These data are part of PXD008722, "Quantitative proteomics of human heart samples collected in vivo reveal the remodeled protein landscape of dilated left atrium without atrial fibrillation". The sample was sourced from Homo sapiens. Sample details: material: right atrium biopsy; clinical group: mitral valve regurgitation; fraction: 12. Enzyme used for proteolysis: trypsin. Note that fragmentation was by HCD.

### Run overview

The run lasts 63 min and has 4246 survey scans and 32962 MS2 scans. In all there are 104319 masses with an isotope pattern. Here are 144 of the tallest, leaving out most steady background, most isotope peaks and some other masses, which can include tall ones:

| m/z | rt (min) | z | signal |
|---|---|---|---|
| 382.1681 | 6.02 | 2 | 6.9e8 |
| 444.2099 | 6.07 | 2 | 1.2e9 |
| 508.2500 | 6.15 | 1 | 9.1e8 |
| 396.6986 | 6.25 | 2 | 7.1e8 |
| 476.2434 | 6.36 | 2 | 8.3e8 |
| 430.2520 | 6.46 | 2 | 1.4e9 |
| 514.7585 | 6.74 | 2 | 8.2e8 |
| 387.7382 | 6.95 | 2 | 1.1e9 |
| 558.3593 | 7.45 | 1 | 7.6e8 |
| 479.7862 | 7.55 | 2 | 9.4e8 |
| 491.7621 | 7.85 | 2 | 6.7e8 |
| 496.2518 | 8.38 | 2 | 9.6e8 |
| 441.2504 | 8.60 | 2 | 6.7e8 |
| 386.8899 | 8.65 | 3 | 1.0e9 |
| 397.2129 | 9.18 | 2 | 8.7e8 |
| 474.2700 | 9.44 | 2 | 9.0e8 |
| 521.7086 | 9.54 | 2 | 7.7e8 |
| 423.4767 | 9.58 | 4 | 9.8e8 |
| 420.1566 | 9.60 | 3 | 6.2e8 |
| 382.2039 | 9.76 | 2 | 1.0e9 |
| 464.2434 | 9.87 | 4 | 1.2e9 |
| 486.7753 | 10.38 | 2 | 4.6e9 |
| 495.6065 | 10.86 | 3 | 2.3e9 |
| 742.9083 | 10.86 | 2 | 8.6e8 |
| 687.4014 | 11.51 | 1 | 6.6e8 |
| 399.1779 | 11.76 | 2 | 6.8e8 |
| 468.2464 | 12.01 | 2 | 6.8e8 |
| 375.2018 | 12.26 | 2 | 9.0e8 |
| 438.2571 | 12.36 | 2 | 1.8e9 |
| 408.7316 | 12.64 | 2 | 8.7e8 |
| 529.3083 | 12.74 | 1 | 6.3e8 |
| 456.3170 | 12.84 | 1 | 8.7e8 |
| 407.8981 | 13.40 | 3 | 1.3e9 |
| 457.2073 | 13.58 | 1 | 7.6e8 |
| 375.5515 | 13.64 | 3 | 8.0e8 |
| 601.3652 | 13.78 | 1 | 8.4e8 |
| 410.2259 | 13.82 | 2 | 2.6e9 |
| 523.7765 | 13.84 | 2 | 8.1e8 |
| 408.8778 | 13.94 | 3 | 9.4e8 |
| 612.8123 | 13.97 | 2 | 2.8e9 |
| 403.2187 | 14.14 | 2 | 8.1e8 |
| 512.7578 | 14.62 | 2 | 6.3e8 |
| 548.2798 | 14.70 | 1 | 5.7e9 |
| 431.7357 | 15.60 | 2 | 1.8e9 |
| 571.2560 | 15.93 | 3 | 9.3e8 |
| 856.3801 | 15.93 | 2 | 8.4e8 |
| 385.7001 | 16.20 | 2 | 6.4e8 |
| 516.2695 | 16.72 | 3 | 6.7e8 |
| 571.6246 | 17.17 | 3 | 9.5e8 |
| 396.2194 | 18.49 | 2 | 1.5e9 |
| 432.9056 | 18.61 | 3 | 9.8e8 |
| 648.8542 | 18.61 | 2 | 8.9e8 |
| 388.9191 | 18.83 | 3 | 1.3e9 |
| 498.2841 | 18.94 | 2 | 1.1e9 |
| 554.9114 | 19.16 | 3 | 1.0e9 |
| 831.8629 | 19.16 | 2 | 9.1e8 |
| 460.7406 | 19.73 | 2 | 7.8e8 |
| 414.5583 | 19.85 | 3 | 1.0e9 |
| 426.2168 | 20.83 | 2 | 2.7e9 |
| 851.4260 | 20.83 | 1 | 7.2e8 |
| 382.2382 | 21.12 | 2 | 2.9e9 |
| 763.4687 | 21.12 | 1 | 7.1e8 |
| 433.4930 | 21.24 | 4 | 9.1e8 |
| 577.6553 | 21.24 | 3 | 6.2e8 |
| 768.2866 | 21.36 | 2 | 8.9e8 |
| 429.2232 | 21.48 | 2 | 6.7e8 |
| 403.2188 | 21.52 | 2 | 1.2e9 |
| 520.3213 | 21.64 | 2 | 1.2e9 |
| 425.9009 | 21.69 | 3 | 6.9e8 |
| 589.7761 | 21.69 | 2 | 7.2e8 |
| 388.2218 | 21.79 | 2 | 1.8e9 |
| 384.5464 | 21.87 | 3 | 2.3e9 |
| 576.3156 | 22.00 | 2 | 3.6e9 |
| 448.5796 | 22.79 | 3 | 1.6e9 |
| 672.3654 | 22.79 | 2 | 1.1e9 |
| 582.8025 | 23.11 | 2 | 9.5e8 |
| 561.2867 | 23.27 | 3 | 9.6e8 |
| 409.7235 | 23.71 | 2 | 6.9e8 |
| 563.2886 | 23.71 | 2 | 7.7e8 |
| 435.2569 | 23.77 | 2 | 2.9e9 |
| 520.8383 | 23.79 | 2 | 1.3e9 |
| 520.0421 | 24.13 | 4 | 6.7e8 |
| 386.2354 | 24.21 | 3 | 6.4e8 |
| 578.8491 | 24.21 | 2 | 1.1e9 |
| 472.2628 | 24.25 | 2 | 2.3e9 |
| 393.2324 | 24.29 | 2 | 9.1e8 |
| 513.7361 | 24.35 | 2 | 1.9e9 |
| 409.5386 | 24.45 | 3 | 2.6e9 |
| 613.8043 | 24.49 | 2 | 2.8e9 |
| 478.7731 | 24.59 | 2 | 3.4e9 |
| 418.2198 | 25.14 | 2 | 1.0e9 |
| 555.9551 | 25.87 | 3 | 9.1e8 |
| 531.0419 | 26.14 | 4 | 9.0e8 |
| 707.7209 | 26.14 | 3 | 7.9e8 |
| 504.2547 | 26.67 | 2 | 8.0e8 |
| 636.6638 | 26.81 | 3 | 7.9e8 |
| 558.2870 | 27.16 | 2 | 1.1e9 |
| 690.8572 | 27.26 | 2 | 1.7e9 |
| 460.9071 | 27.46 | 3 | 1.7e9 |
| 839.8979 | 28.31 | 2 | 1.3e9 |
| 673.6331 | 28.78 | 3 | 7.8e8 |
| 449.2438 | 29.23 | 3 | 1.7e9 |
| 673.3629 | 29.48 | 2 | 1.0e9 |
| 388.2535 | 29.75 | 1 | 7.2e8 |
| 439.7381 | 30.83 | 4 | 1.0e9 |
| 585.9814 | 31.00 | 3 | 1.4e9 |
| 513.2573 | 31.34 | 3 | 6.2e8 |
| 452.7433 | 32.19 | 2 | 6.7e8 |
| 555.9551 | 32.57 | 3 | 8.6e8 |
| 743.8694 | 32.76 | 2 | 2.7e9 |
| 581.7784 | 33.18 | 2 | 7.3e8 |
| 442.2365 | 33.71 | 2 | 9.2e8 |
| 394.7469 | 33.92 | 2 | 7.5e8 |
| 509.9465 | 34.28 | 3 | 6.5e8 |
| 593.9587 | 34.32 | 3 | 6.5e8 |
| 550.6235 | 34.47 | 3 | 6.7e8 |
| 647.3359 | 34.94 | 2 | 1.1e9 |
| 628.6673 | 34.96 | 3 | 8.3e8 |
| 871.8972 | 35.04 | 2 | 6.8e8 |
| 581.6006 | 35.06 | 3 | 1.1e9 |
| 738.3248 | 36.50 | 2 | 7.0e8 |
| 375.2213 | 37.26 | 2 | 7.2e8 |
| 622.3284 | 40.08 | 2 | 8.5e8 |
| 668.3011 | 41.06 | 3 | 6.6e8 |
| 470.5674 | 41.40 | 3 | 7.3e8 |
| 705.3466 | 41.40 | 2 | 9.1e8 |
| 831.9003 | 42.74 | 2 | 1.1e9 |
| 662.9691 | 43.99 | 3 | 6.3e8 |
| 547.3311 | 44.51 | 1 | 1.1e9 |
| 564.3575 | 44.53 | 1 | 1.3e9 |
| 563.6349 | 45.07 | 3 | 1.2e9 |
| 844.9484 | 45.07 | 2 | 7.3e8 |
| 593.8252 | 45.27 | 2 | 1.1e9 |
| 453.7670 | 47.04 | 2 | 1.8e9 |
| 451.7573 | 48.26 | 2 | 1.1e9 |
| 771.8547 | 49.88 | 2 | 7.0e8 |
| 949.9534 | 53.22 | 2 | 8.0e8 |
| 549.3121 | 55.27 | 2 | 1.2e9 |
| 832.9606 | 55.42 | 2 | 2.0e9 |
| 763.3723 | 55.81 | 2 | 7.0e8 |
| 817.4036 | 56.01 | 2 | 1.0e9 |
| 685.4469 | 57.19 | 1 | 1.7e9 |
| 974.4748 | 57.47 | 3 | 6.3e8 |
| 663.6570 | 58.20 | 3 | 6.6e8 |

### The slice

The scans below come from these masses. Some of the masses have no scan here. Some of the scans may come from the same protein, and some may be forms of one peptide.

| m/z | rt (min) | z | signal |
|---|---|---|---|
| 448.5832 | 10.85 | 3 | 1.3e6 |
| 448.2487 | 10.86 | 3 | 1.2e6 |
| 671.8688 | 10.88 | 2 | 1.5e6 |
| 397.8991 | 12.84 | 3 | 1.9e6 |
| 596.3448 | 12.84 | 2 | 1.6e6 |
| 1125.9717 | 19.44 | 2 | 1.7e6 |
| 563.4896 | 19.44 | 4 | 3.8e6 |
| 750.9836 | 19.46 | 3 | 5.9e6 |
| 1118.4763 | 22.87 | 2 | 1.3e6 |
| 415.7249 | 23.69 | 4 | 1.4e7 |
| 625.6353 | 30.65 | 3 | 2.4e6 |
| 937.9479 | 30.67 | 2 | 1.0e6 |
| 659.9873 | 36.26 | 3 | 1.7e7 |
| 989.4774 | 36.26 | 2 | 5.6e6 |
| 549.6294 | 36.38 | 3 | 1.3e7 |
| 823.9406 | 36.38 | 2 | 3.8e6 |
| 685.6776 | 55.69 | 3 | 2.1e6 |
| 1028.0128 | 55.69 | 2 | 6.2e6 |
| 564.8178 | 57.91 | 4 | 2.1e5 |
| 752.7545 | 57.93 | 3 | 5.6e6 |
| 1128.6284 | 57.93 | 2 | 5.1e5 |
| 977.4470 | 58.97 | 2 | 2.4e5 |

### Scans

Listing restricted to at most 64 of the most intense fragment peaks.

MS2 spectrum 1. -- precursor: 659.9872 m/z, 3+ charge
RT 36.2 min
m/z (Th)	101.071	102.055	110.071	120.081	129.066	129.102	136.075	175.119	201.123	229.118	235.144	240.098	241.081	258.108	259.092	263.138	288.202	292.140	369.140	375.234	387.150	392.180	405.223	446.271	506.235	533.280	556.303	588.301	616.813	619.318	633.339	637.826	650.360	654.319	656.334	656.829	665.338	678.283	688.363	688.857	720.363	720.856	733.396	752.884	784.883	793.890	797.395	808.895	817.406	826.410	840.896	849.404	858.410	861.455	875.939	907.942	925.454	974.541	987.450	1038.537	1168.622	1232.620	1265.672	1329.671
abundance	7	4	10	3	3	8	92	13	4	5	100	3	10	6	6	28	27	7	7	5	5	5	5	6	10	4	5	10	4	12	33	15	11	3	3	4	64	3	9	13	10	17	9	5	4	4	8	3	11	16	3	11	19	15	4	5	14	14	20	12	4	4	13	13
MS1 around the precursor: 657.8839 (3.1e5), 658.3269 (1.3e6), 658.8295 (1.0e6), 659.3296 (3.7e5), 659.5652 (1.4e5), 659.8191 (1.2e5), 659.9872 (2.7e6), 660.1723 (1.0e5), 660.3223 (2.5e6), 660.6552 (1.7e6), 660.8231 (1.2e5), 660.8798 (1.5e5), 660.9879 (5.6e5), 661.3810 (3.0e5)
Candidates, best first: {"YVEEQPGHLQM[+15.9949]GFASIR": 0.99}
From: MICOS complex subunit MIC27 (APOOL, Q6UXV4)
Identified fragments: 175.119 = y1 | 288.202 = y2 | 375.234 = y3 | 446.271 = y4 | 650.360 = y6 | 797.395 = y7 | 925.454 = y8 | 1038.537 = y9 | 588.301 = y10 2+ | 1232.620 = y11 | 616.813 = y11 2+ | 1329.671 = y12 | 665.338 = y12 2+ | 793.890 = y14 2+ | 858.410 = y15 2+ | 907.942 = y16 2+ | 263.138 = b2 | 392.180 = b3 | 633.339 = y6-NH3 | 733.396 = y7-CH4SO | 861.455 = y8-CH4SO | 974.541 = y9-CH4SO | 556.303 = y10-CH4SO 2+ | 1168.622 = y11-CH4SO | 1265.672 = y12-CH4SO | 656.334 = y12-H2O 2+ | 656.829 = y12-NH3 2+ | 720.363 = y13-H2O 2+ | 720.856 = y13-NH3 2+ | 784.883 = y14-H2O 2+ | 826.410 = y15-CH4SO 2+ | 849.404 = y15-H2O 2+ | 875.939 = y16-CH4SO 2+ | 235.144 = a2 | 201.123 = int(SI) | 229.118 = int(VE) | 240.098 = int(EQ-H2O) | 241.081 = int(EE-H2O) | 258.108 = int(EQ) | 259.092 = int(EE) | 292.140 = int(PGH) | 369.140 = int(EEQ-H2O) | 387.150 = int(EEQ) | 405.223 = int(PGHL) | 533.280 = int(PGHLQ) | 101.071 = immonium Q | 102.055 = immonium E | 110.071 = immonium H | 120.081 = immonium F | 136.075 = immonium Y

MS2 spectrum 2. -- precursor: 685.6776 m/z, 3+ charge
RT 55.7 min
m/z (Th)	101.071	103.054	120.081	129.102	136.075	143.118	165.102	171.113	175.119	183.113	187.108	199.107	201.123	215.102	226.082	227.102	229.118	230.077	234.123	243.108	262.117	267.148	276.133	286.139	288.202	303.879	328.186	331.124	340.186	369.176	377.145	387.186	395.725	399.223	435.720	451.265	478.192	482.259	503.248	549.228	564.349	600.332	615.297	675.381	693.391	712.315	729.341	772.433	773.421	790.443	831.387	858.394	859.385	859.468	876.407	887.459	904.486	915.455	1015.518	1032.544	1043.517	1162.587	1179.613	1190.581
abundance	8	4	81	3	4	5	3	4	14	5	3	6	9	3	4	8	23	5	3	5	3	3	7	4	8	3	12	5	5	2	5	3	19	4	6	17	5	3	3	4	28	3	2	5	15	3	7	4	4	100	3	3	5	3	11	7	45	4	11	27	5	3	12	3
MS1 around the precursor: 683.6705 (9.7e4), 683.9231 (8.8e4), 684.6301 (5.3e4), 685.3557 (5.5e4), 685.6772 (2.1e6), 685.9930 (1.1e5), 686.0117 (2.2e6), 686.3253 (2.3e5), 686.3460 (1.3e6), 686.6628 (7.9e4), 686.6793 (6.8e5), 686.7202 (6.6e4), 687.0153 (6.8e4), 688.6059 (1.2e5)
Candidates, best first: {"LDVATDNFFQNPELYIR": 0.99}
From: DCN1-like protein 1 (DCUN1D1, Q96GG9)
Identified fragments: 175.119 = y1 | 288.202 = y2 | 451.265 = y3 | 564.349 = y4 | 693.391 = y5 | 790.443 = y6 | 395.725 = y6 2+ | 904.486 = y7 | 1032.544 = y8 | 1179.613 = y9 | 229.118 = b2 | 328.186 = b3 | 399.223 = b4 | 615.297 = b6 | 729.341 = b7 | 876.407 = b8 | 675.381 = y5-H2O | 772.433 = y6-H2O | 773.421 = y6-NH3 | 887.459 = y7-NH3 | 1015.518 = y8-NH3 | 1162.587 = y9-NH3 | 482.259 = b5-H2O | 712.315 = b7-NH3 | 858.394 = b8-H2O | 859.385 = b8-NH3 | 201.123 = a2 | 143.118 = int(VA-CO) | 171.113 = int(VA) | 187.108 = int(DV-CO) | 199.107 = int(PE-CO) | 215.102 = int(DV) | 227.102 = int(PE) | 230.077 = int(DN) | 234.123 = int(NF-CO) | 243.108 = int(QN) | 262.117 = int(NF) | 276.133 = int(FQ) | 286.139 = int(DVA) | 331.124 = int(TDN) | 340.186 = int(PEL) | 377.145 = int(DNF) | 387.186 = int(DVAT) | 478.192 = int(TDNF) | 503.248 = int(PELY) | 101.071 = immonium Q | 120.081 = immonium F | 136.075 = immonium Y

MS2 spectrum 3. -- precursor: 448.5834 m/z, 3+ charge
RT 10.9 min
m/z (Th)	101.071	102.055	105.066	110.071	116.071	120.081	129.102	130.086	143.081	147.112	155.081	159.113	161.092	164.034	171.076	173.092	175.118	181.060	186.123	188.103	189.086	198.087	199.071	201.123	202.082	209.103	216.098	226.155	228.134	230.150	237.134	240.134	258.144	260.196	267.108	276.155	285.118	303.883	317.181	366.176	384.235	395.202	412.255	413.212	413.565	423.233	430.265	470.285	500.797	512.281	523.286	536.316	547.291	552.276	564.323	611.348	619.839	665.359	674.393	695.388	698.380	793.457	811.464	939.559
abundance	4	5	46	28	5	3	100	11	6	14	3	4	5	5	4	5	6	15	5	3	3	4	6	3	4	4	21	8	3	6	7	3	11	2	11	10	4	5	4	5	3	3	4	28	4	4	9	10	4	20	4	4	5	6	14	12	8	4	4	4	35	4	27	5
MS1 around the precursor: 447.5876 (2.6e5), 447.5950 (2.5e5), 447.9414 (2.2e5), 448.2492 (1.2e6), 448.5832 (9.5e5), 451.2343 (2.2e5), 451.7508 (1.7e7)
Candidates, best first: {"SQSTKLSVVHEK picked at isotope +1": 0.99}
From: Calpastatin (CAST, P20810)
Identified fragments: 147.112 = y1 | 276.155 = y2 | 413.212 = y3 | 512.281 = y4 | 611.348 = y5 | 698.380 = y6 | 811.464 = y7 | 939.559 = y8 | 470.285 = y8 2+ | 564.323 = y10 2+ | 216.098 = b2 | 129.102 = y1-H2O | 130.086 = y1-NH3 | 258.144 = y2-H2O | 395.202 = y3-H2O | 793.457 = y7-H2O | 619.839 = y11-NH3 2+ | 198.087 = b2-H2O | 199.071 = b2-NH3 | 285.118 = b3-H2O | 188.103 = a2 | 161.092 = int(ST-CO) | 171.076 = int(ST-H2O) | 189.086 = int(ST) | 201.123 = int(LS) | 230.150 = int(TK) | 237.134 = int(VH) | 267.108 = int(HE) | 317.181 = int(STK) | 366.176 = int(VHE) | 423.233 = int(SVVH) | 430.265 = int(STKL) | 101.071 = immonium Q | 102.055 = immonium E | 110.071 = immonium H

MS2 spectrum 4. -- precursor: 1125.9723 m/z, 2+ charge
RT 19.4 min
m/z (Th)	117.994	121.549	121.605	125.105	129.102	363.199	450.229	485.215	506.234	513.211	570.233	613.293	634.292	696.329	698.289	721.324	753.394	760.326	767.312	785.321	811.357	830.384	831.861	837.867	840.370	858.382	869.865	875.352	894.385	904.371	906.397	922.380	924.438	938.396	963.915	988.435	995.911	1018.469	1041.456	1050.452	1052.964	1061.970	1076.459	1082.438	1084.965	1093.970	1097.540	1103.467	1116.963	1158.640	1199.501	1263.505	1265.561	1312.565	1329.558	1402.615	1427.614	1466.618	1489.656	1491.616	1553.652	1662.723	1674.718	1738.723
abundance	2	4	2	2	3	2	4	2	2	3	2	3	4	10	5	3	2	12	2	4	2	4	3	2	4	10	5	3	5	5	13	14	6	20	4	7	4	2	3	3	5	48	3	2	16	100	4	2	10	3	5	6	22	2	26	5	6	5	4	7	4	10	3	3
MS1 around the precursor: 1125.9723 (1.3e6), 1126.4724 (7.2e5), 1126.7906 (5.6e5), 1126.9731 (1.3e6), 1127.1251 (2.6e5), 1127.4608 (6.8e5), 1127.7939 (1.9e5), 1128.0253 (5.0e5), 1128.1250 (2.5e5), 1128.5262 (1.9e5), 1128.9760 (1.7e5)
Candidates, best first: {"LM[+15.9949]DHGQSHPEDIDM[+15.9949]YSTRS": 0.99}
From: MICOS complex subunit MIC27 (APOOL, Q6UXV4)
Identified fragments: 363.199 = y3 | 450.229 = y4 | 613.293 = y5 | 760.326 = y6 | 875.352 = y7 | 988.435 = y8 | 1103.467 = y9 | 1329.558 = y11 | 1466.618 = y12 | 1553.652 = y13 | 1738.723 = y15 | 869.865 = y15 2+ | 938.396 = y16 2+ | 995.911 = y17 2+ | 513.211 = b4 | 570.233 = b5 | 698.289 = b6 | 785.321 = b7 | 922.380 = b8 | 1263.505 = b11 | 1491.616 = b13 | 696.329 = y6-CH4SO | 811.357 = y7-CH4SO | 924.438 = y8-CH4SO | 1265.561 = y11-CH4SO | 1402.615 = y12-CH4SO | 1489.656 = y13-CH4SO | 837.867 = y15-CH4SO 2+ | 906.397 = y16-CH4SO 2+ | 963.915 = y17-CH4SO 2+ | 506.234 = b5-CH4SO | 634.292 = b6-CH4SO | 721.324 = b7-CH4SO | 767.312 = b7-H2O | 858.382 = b8-CH4SO | 904.371 = b8-H2O | 1199.501 = b11-CH4SO | 1427.614 = b13-CH4SO | 485.215 = a4 | 894.385 = a8 | 1093.970 = parent-CH4SO 2+ | 1116.963 = parent-H2O 2+

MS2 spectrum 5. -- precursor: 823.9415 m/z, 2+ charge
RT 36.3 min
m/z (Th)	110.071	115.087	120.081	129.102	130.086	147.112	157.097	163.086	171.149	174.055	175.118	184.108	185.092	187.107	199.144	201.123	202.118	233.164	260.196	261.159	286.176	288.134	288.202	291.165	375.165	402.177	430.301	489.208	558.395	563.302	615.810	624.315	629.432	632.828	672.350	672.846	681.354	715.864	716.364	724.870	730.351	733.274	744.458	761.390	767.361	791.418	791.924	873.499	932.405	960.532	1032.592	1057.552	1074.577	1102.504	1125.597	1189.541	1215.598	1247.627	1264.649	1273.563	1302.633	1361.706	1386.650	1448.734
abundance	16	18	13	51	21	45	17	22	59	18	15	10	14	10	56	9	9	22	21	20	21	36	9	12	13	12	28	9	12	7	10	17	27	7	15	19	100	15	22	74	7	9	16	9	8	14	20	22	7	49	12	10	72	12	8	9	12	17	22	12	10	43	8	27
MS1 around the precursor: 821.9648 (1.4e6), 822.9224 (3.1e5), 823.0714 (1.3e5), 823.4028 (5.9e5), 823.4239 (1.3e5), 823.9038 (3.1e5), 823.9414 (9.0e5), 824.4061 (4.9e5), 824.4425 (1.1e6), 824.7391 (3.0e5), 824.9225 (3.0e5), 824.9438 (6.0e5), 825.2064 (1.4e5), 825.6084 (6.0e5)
Candidates, best first: {"VVSPW[+3.9949]NSEDAKGLIK": 0.90}
From: Pyruvate dehydrogenase E1 component subunit beta, mitochondrial (PDHB, P11177)
Identified fragments: 147.112 = y1 | 260.196 = y2 | 430.301 = y4 | 558.395 = y5 | 629.432 = y6 | 744.458 = y7 | 873.499 = y8 | 960.532 = y9 | 1074.577 = y10 | 1264.649 = y11 | 632.828 = y11 2+ | 1361.706 = y12 | 681.354 = y12 2+ | 1448.734 = y13 | 724.870 = y13 2+ | 199.144 = b2 | 286.176 = b3 | 129.102 = y1-H2O | 130.086 = y1-NH3 | 1057.552 = y10-NH3 | 1247.627 = y11-NH3 | 624.315 = y11-NH3 2+ | 672.350 = y12-H2O 2+ | 672.846 = y12-NH3 2+ | 715.864 = y13-H2O 2+ | 716.364 = y13-NH3 2+ | 171.149 = a2 | 157.097 = int(SP-CO) | 185.092 = int(SP) | 187.107 = int(VS) | 288.134 = int(PW[+3.9949]) | 375.165 = int(SPW[+3.9949]) | 402.177 = int(PW[+3.9949]N) | 489.208 = int(SPW[+3.9949]N) | 733.274 = int(PW[+3.9949]NSED)

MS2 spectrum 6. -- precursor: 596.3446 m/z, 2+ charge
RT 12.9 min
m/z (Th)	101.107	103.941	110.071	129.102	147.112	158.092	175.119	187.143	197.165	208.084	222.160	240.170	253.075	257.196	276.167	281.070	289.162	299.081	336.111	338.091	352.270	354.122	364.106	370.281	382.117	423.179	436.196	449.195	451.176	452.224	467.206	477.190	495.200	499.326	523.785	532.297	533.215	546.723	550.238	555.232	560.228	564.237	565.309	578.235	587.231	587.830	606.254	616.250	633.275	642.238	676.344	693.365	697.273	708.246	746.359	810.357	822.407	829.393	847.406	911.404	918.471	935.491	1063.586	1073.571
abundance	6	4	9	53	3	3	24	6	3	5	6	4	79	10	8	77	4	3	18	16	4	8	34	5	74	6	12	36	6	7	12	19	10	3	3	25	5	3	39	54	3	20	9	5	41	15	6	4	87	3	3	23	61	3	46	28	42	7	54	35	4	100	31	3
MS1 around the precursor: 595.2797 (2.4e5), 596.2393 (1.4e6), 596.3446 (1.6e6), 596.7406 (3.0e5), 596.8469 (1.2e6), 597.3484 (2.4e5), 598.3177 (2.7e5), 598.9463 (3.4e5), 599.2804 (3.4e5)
Candidates, best first: {"KKLEQLYNR": 0.99}
From: DCN1-like protein 1 (DCUN1D1, Q96GG9)
Identified fragments: 175.119 = y1 | 289.162 = y2 | 452.224 = y3 | 565.309 = y4 | 693.365 = y5 | 822.407 = y6 | 935.491 = y7 | 1063.586 = y8 | 532.297 = y8 2+ | 257.196 = b2 | 370.281 = b3 | 499.326 = b4 | 158.092 = y1-NH3 | 676.344 = y5-NH3 | 918.471 = y7-NH3 | 523.785 = y8-NH3 2+ | 240.170 = b2-NH3 | 352.270 = b3-H2O | 101.107 = a1 | 587.830 = parent-NH3 2+

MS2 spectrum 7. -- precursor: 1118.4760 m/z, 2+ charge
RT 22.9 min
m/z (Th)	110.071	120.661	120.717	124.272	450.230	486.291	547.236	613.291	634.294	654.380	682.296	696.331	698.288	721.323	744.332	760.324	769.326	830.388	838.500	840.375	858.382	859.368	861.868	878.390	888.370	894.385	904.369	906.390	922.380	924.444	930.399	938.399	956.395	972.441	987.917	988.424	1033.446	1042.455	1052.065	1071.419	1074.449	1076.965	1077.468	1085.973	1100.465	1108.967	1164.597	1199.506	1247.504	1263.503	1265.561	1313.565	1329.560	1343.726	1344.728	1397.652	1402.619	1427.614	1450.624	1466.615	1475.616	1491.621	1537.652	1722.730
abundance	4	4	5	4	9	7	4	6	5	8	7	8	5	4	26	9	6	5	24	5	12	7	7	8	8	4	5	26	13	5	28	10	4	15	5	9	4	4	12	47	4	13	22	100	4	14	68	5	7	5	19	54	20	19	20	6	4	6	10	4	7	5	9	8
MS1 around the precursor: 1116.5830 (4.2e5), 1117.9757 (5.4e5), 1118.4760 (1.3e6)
Candidates, best first: {"LM[+15.9949]DHGQSHPEDIDMYSTRS picked at isotope +1": 0.99}
From: MICOS complex subunit MIC27 (APOOL, Q6UXV4)
Identified fragments: 450.230 = y4 | 613.291 = y5 | 744.332 = y6 | 972.441 = y8 | 1313.565 = y11 | 1450.624 = y12 | 1537.652 = y13 | 769.326 = y13 2+ | 1722.730 = y15 | 861.868 = y15 2+ | 930.399 = y16 2+ | 987.917 = y17 2+ | 698.288 = b6 | 922.380 = b8 | 1263.503 = b11 | 1491.621 = b13 | 760.324 = y13-H2O 2+ | 634.294 = b6-CH4SO | 721.323 = b7-CH4SO | 858.382 = b8-CH4SO | 904.369 = b8-H2O | 1199.506 = b11-CH4SO | 1427.614 = b13-CH4SO | 894.385 = a8 | 1085.973 = parent-CH4SO 2+ | 1108.967 = parent-H2O 2+ | 110.071 = immonium H | 988.424 = y17 2+ isotope

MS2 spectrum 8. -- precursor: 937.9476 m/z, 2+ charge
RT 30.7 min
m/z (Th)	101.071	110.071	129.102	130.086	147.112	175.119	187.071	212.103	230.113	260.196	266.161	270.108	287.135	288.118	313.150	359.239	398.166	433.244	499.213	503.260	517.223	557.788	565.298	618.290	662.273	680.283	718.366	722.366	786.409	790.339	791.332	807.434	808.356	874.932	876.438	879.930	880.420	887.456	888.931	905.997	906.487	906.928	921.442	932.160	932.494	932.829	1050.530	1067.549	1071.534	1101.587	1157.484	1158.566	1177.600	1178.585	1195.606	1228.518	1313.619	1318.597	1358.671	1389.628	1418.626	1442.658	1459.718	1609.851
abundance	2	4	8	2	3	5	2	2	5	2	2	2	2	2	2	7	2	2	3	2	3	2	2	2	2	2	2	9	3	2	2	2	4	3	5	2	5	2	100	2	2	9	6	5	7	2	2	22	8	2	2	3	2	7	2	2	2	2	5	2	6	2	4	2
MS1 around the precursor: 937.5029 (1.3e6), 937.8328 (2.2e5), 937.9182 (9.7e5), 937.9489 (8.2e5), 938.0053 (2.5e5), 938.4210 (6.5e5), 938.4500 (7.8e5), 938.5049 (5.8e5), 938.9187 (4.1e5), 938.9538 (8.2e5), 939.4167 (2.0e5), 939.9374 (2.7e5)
Candidates, best first: {"VLDGTAC[+57.0215]SPGAQGVC[+57.0215]VAGR": 0.90}
From: ADAMTS-like protein 5 (ADAMTSL5, Q6ZMM2)
Identified fragments: 175.119 = y1 | 718.366 = y7 | 1071.534 = y11 | 1158.566 = y12 | 1318.597 = y13 | 1389.628 = y14 | 1313.619 = b14 | 101.071 = immonium Q

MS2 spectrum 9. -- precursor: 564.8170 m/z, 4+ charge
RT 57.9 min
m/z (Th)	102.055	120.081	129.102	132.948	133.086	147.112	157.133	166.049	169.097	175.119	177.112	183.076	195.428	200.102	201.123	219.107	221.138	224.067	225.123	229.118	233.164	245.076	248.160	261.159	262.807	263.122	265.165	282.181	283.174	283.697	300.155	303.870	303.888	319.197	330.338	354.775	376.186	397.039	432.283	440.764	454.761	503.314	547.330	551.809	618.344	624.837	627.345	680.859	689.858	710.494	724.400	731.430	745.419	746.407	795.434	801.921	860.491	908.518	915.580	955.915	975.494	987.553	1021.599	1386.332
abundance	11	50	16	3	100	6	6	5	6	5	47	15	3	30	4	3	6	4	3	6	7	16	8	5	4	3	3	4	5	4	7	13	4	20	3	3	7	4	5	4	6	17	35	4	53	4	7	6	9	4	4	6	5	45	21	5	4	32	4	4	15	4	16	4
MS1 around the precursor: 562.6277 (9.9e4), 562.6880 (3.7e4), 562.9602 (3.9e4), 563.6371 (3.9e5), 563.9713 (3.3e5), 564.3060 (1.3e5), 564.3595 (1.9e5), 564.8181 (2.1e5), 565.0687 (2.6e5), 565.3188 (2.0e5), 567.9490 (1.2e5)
Candidates, best first: {"LAKENAPAIIFIDEIDAIATK": 0.99}
From: 26S proteasome regulatory subunit 6B (PSMC4, P43686)
Identified fragments: 147.112 = y1 | 248.160 = y2 | 319.197 = y3 | 432.283 = y4 | 503.314 = y5 | 618.344 = y6 | 731.430 = y7 | 975.494 = y9 | 627.345 = b6 | 724.400 = b7 | 795.434 = b8 | 908.518 = b9 | 454.761 = b9 2+ | 1021.599 = b10 | 129.102 = y1-H2O | 157.133 = a2 | 282.181 = int(PAI) | 300.155 = int(IDA) | 376.186 = int(FID) | 102.055 = immonium E | 120.081 = immonium F

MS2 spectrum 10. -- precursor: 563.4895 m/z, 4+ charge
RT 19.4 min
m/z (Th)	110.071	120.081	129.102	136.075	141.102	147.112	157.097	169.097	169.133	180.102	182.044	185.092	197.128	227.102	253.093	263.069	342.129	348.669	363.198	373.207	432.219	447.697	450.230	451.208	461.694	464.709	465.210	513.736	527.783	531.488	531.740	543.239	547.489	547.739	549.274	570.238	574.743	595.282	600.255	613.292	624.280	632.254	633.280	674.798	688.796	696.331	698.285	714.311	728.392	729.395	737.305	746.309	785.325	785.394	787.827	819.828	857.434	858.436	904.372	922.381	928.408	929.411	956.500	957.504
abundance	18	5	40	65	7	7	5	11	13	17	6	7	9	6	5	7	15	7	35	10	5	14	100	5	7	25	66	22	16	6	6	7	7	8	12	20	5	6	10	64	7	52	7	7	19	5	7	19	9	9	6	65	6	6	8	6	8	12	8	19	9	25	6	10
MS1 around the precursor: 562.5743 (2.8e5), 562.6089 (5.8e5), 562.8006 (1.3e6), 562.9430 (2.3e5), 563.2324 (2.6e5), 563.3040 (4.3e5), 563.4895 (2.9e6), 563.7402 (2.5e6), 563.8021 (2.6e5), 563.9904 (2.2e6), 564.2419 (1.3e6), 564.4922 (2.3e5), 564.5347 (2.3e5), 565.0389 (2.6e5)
The same neutral mass as scan 4, in a different charge state and at about the same time. Recurring here: that scan's b5, b6, b7, b8, y3, y4 and y5.
Candidates, best first: {"LM[+15.9949]DHGQSHPEDIDM[+15.9949]YSTRS": 0.99}
From: MICOS complex subunit MIC27 (APOOL, Q6UXV4)
Identified fragments: 363.198 = y3 | 450.230 = y4 | 613.292 = y5 | 570.238 = b5 | 698.285 = b6 | 785.325 = b7 | 922.381 = b8 | 461.694 = b8 2+ | 574.743 = b10 2+ | 632.254 = b11 2+ | 688.796 = b12 2+ | 746.309 = b13 2+ | 819.828 = b14 2+ | 432.219 = y4-H2O | 595.282 = y5-H2O | 696.331 = y6-CH4SO | 197.128 = b2-CH4SO | 904.372 = b8-H2O | 737.305 = b13-H2O 2+ | 547.489 = parent-CH4SO 4+ | 227.102 = int(PE) | 253.093 = int(DH) | 263.069 = int(M[+15.9949]D) | 342.129 = int(PED) | 110.071 = immonium H | 136.075 = immonium Y | 547.739 = parent-CH4SO 4+ isotope
Further peaks fit a co-eluting peptide: APVEGIGQPEK, 2+, precursor 562.80. Ions: 147.112 = y1 | 169.097 = b2 | 373.207 = y3 | 728.392 = y7 | 857.434 = y8 | 956.500 = y9

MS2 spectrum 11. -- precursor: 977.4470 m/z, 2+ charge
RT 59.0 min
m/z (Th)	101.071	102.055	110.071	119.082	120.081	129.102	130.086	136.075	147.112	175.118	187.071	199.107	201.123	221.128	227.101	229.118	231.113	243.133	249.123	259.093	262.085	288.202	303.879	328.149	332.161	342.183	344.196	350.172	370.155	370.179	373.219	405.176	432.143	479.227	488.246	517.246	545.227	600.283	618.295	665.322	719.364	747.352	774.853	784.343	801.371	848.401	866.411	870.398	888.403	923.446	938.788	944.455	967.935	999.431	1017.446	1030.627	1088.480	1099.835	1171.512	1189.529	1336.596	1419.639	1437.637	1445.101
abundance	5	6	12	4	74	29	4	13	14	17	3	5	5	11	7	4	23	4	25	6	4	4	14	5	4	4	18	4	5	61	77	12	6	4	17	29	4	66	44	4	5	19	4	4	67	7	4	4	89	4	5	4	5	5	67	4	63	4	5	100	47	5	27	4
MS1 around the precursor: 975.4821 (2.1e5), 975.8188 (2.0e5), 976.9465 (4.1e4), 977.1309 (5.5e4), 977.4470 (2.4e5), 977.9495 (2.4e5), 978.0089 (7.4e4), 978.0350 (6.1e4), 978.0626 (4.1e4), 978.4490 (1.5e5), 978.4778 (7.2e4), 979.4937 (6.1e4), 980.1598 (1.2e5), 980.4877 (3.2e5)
Candidates, best first: {"C[+39.9949]LLFTFTAESPSEDPTR": 0.70}
From: Coagulation factor XI (F11, P03951), if the peptide is right
Identified fragments: 175.118 = y1 | 373.219 = y3 | 488.246 = y4 | 801.371 = y7 | 888.403 = y8 | 1017.446 = y9 | 1088.480 = y10 | 1189.529 = y11 | 1336.596 = y12 | 1437.637 = y13 | 370.179 = b3 | 517.246 = b4 | 618.295 = b5 | 866.411 = b7 | 784.343 = y7-NH3 | 870.398 = y8-H2O | 999.431 = y9-H2O | 1171.512 = y11-H2O | 1419.639 = y13-H2O | 600.283 = b5-H2O | 747.352 = b6-H2O | 848.401 = b7-H2O | 342.183 = a3 | 199.107 = int(PT) | 221.128 = int(FT-CO) | 231.113 = int(FT-H2O) | 249.123 = int(FT) | 332.161 = int(TFT-H2O) | 350.172 = int(TFT) | 102.055 = immonium E | 120.081 = immonium F

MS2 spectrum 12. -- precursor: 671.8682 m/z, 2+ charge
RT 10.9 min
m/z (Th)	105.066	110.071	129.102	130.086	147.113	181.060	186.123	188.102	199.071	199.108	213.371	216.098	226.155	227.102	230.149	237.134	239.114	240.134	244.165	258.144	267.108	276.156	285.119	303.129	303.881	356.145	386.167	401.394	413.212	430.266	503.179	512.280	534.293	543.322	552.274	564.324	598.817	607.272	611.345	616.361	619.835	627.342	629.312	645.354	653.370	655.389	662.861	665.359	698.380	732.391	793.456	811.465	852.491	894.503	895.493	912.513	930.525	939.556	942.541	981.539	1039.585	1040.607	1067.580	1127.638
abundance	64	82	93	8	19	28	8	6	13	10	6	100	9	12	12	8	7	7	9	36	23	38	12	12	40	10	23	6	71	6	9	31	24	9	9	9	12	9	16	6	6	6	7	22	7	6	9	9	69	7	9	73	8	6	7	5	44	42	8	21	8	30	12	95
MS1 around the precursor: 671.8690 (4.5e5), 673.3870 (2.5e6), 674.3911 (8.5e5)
Candidates, best first: {"SQSTKLSVVHEK": 0.99}
From: Calpastatin (CAST, P20810)
Identified fragments: 147.113 = y1 | 276.156 = y2 | 413.212 = y3 | 512.280 = y4 | 611.345 = y5 | 698.380 = y6 | 811.465 = y7 | 939.556 = y8 | 1040.607 = y9 | 1127.638 = y10 | 564.324 = y10 2+ | 216.098 = b2 | 303.129 = b3 | 645.354 = b6 | 732.391 = b7 | 930.525 = b9 | 1067.580 = b10 | 534.293 = b10 2+ | 598.817 = b11 2+ | 129.102 = y1-H2O | 130.086 = y1-NH3 | 258.144 = y2-H2O | 793.456 = y7-H2O | 619.835 = y11-NH3 2+ | 199.071 = b2-NH3 | 285.119 = b3-H2O | 386.167 = b4-H2O | 627.342 = b6-H2O | 912.513 = b9-H2O | 188.102 = a2 | 1039.585 = a10 | 662.861 = parent-H2O 2+ | 230.149 = int(TK) | 237.134 = int(VH) | 239.114 = int(HE-CO) | 267.108 = int(HE) | 430.266 = int(STKL) | 110.071 = immonium H

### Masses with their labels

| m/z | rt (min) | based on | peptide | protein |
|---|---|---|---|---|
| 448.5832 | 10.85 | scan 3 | SQSTKLSVVHEK picked at isotope +1 | CAST |
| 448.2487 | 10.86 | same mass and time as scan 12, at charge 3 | SQSTKLSVVHEK | CAST |
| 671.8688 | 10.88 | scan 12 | SQSTKLSVVHEK | CAST |
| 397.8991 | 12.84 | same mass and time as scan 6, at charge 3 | KKLEQLYNR | DCUN1D1 |
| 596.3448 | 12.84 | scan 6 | KKLEQLYNR | DCUN1D1 |
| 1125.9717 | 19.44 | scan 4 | LM[+15.9949]DHGQSHPEDIDM[+15.9949]YSTRS | APOOL |
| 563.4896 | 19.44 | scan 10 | LM[+15.9949]DHGQSHPEDIDM[+15.9949]YSTRS | APOOL |
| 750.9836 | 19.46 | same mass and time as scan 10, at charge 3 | LM[+15.9949]DHGQSHPEDIDM[+15.9949]YSTRS | APOOL |
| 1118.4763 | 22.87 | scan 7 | LM[+15.9949]DHGQSHPEDIDMYSTRS picked at isotope +1 | APOOL |
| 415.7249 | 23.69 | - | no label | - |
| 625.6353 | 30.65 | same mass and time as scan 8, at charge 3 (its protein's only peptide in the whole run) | VLDGTAC[+57.0215]SPGAQGVC[+57.0215]VAGR | ADAMTSL5 (rests on one peptide) |
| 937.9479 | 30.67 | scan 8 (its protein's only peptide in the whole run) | VLDGTAC[+57.0215]SPGAQGVC[+57.0215]VAGR | ADAMTSL5 (rests on one peptide) |
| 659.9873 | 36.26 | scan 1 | YVEEQPGHLQM[+15.9949]GFASIR | APOOL |
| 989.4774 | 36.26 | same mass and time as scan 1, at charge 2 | YVEEQPGHLQM[+15.9949]GFASIR | APOOL |
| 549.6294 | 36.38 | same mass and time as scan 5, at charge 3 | VVSPW[+3.9949]NSEDAKGLIK | PDHB |
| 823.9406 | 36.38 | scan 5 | VVSPW[+3.9949]NSEDAKGLIK | PDHB |
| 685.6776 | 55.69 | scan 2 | LDVATDNFFQNPELYIR | DCUN1D1 |
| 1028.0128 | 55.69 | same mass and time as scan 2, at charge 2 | LDVATDNFFQNPELYIR | DCUN1D1 |
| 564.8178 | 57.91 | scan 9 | LAKENAPAIIFIDEIDAIATK | PSMC4 |
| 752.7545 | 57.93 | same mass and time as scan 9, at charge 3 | LAKENAPAIIFIDEIDAIATK | PSMC4 |
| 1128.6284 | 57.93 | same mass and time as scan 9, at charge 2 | LAKENAPAIIFIDEIDAIATK | PSMC4 |
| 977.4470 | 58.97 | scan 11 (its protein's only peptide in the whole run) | C[+39.9949]LLFTFTAESPSEDPTR (uncertain) | F11, if the peptide is right (rests on one peptide) |

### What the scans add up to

- Scans 1, 4, 7 and 10: 2 peptides of MICOS complex subunit MIC27 (APOOL, Q6UXV4). These scans cover residues 53-69 and 250-268 of its 268 residues.
- Scans 2 and 6: 2 peptides of DCN1-like protein 1 (DCUN1D1, Q96GG9). These scans cover residues 37-53 and 63-71 of its 259 residues.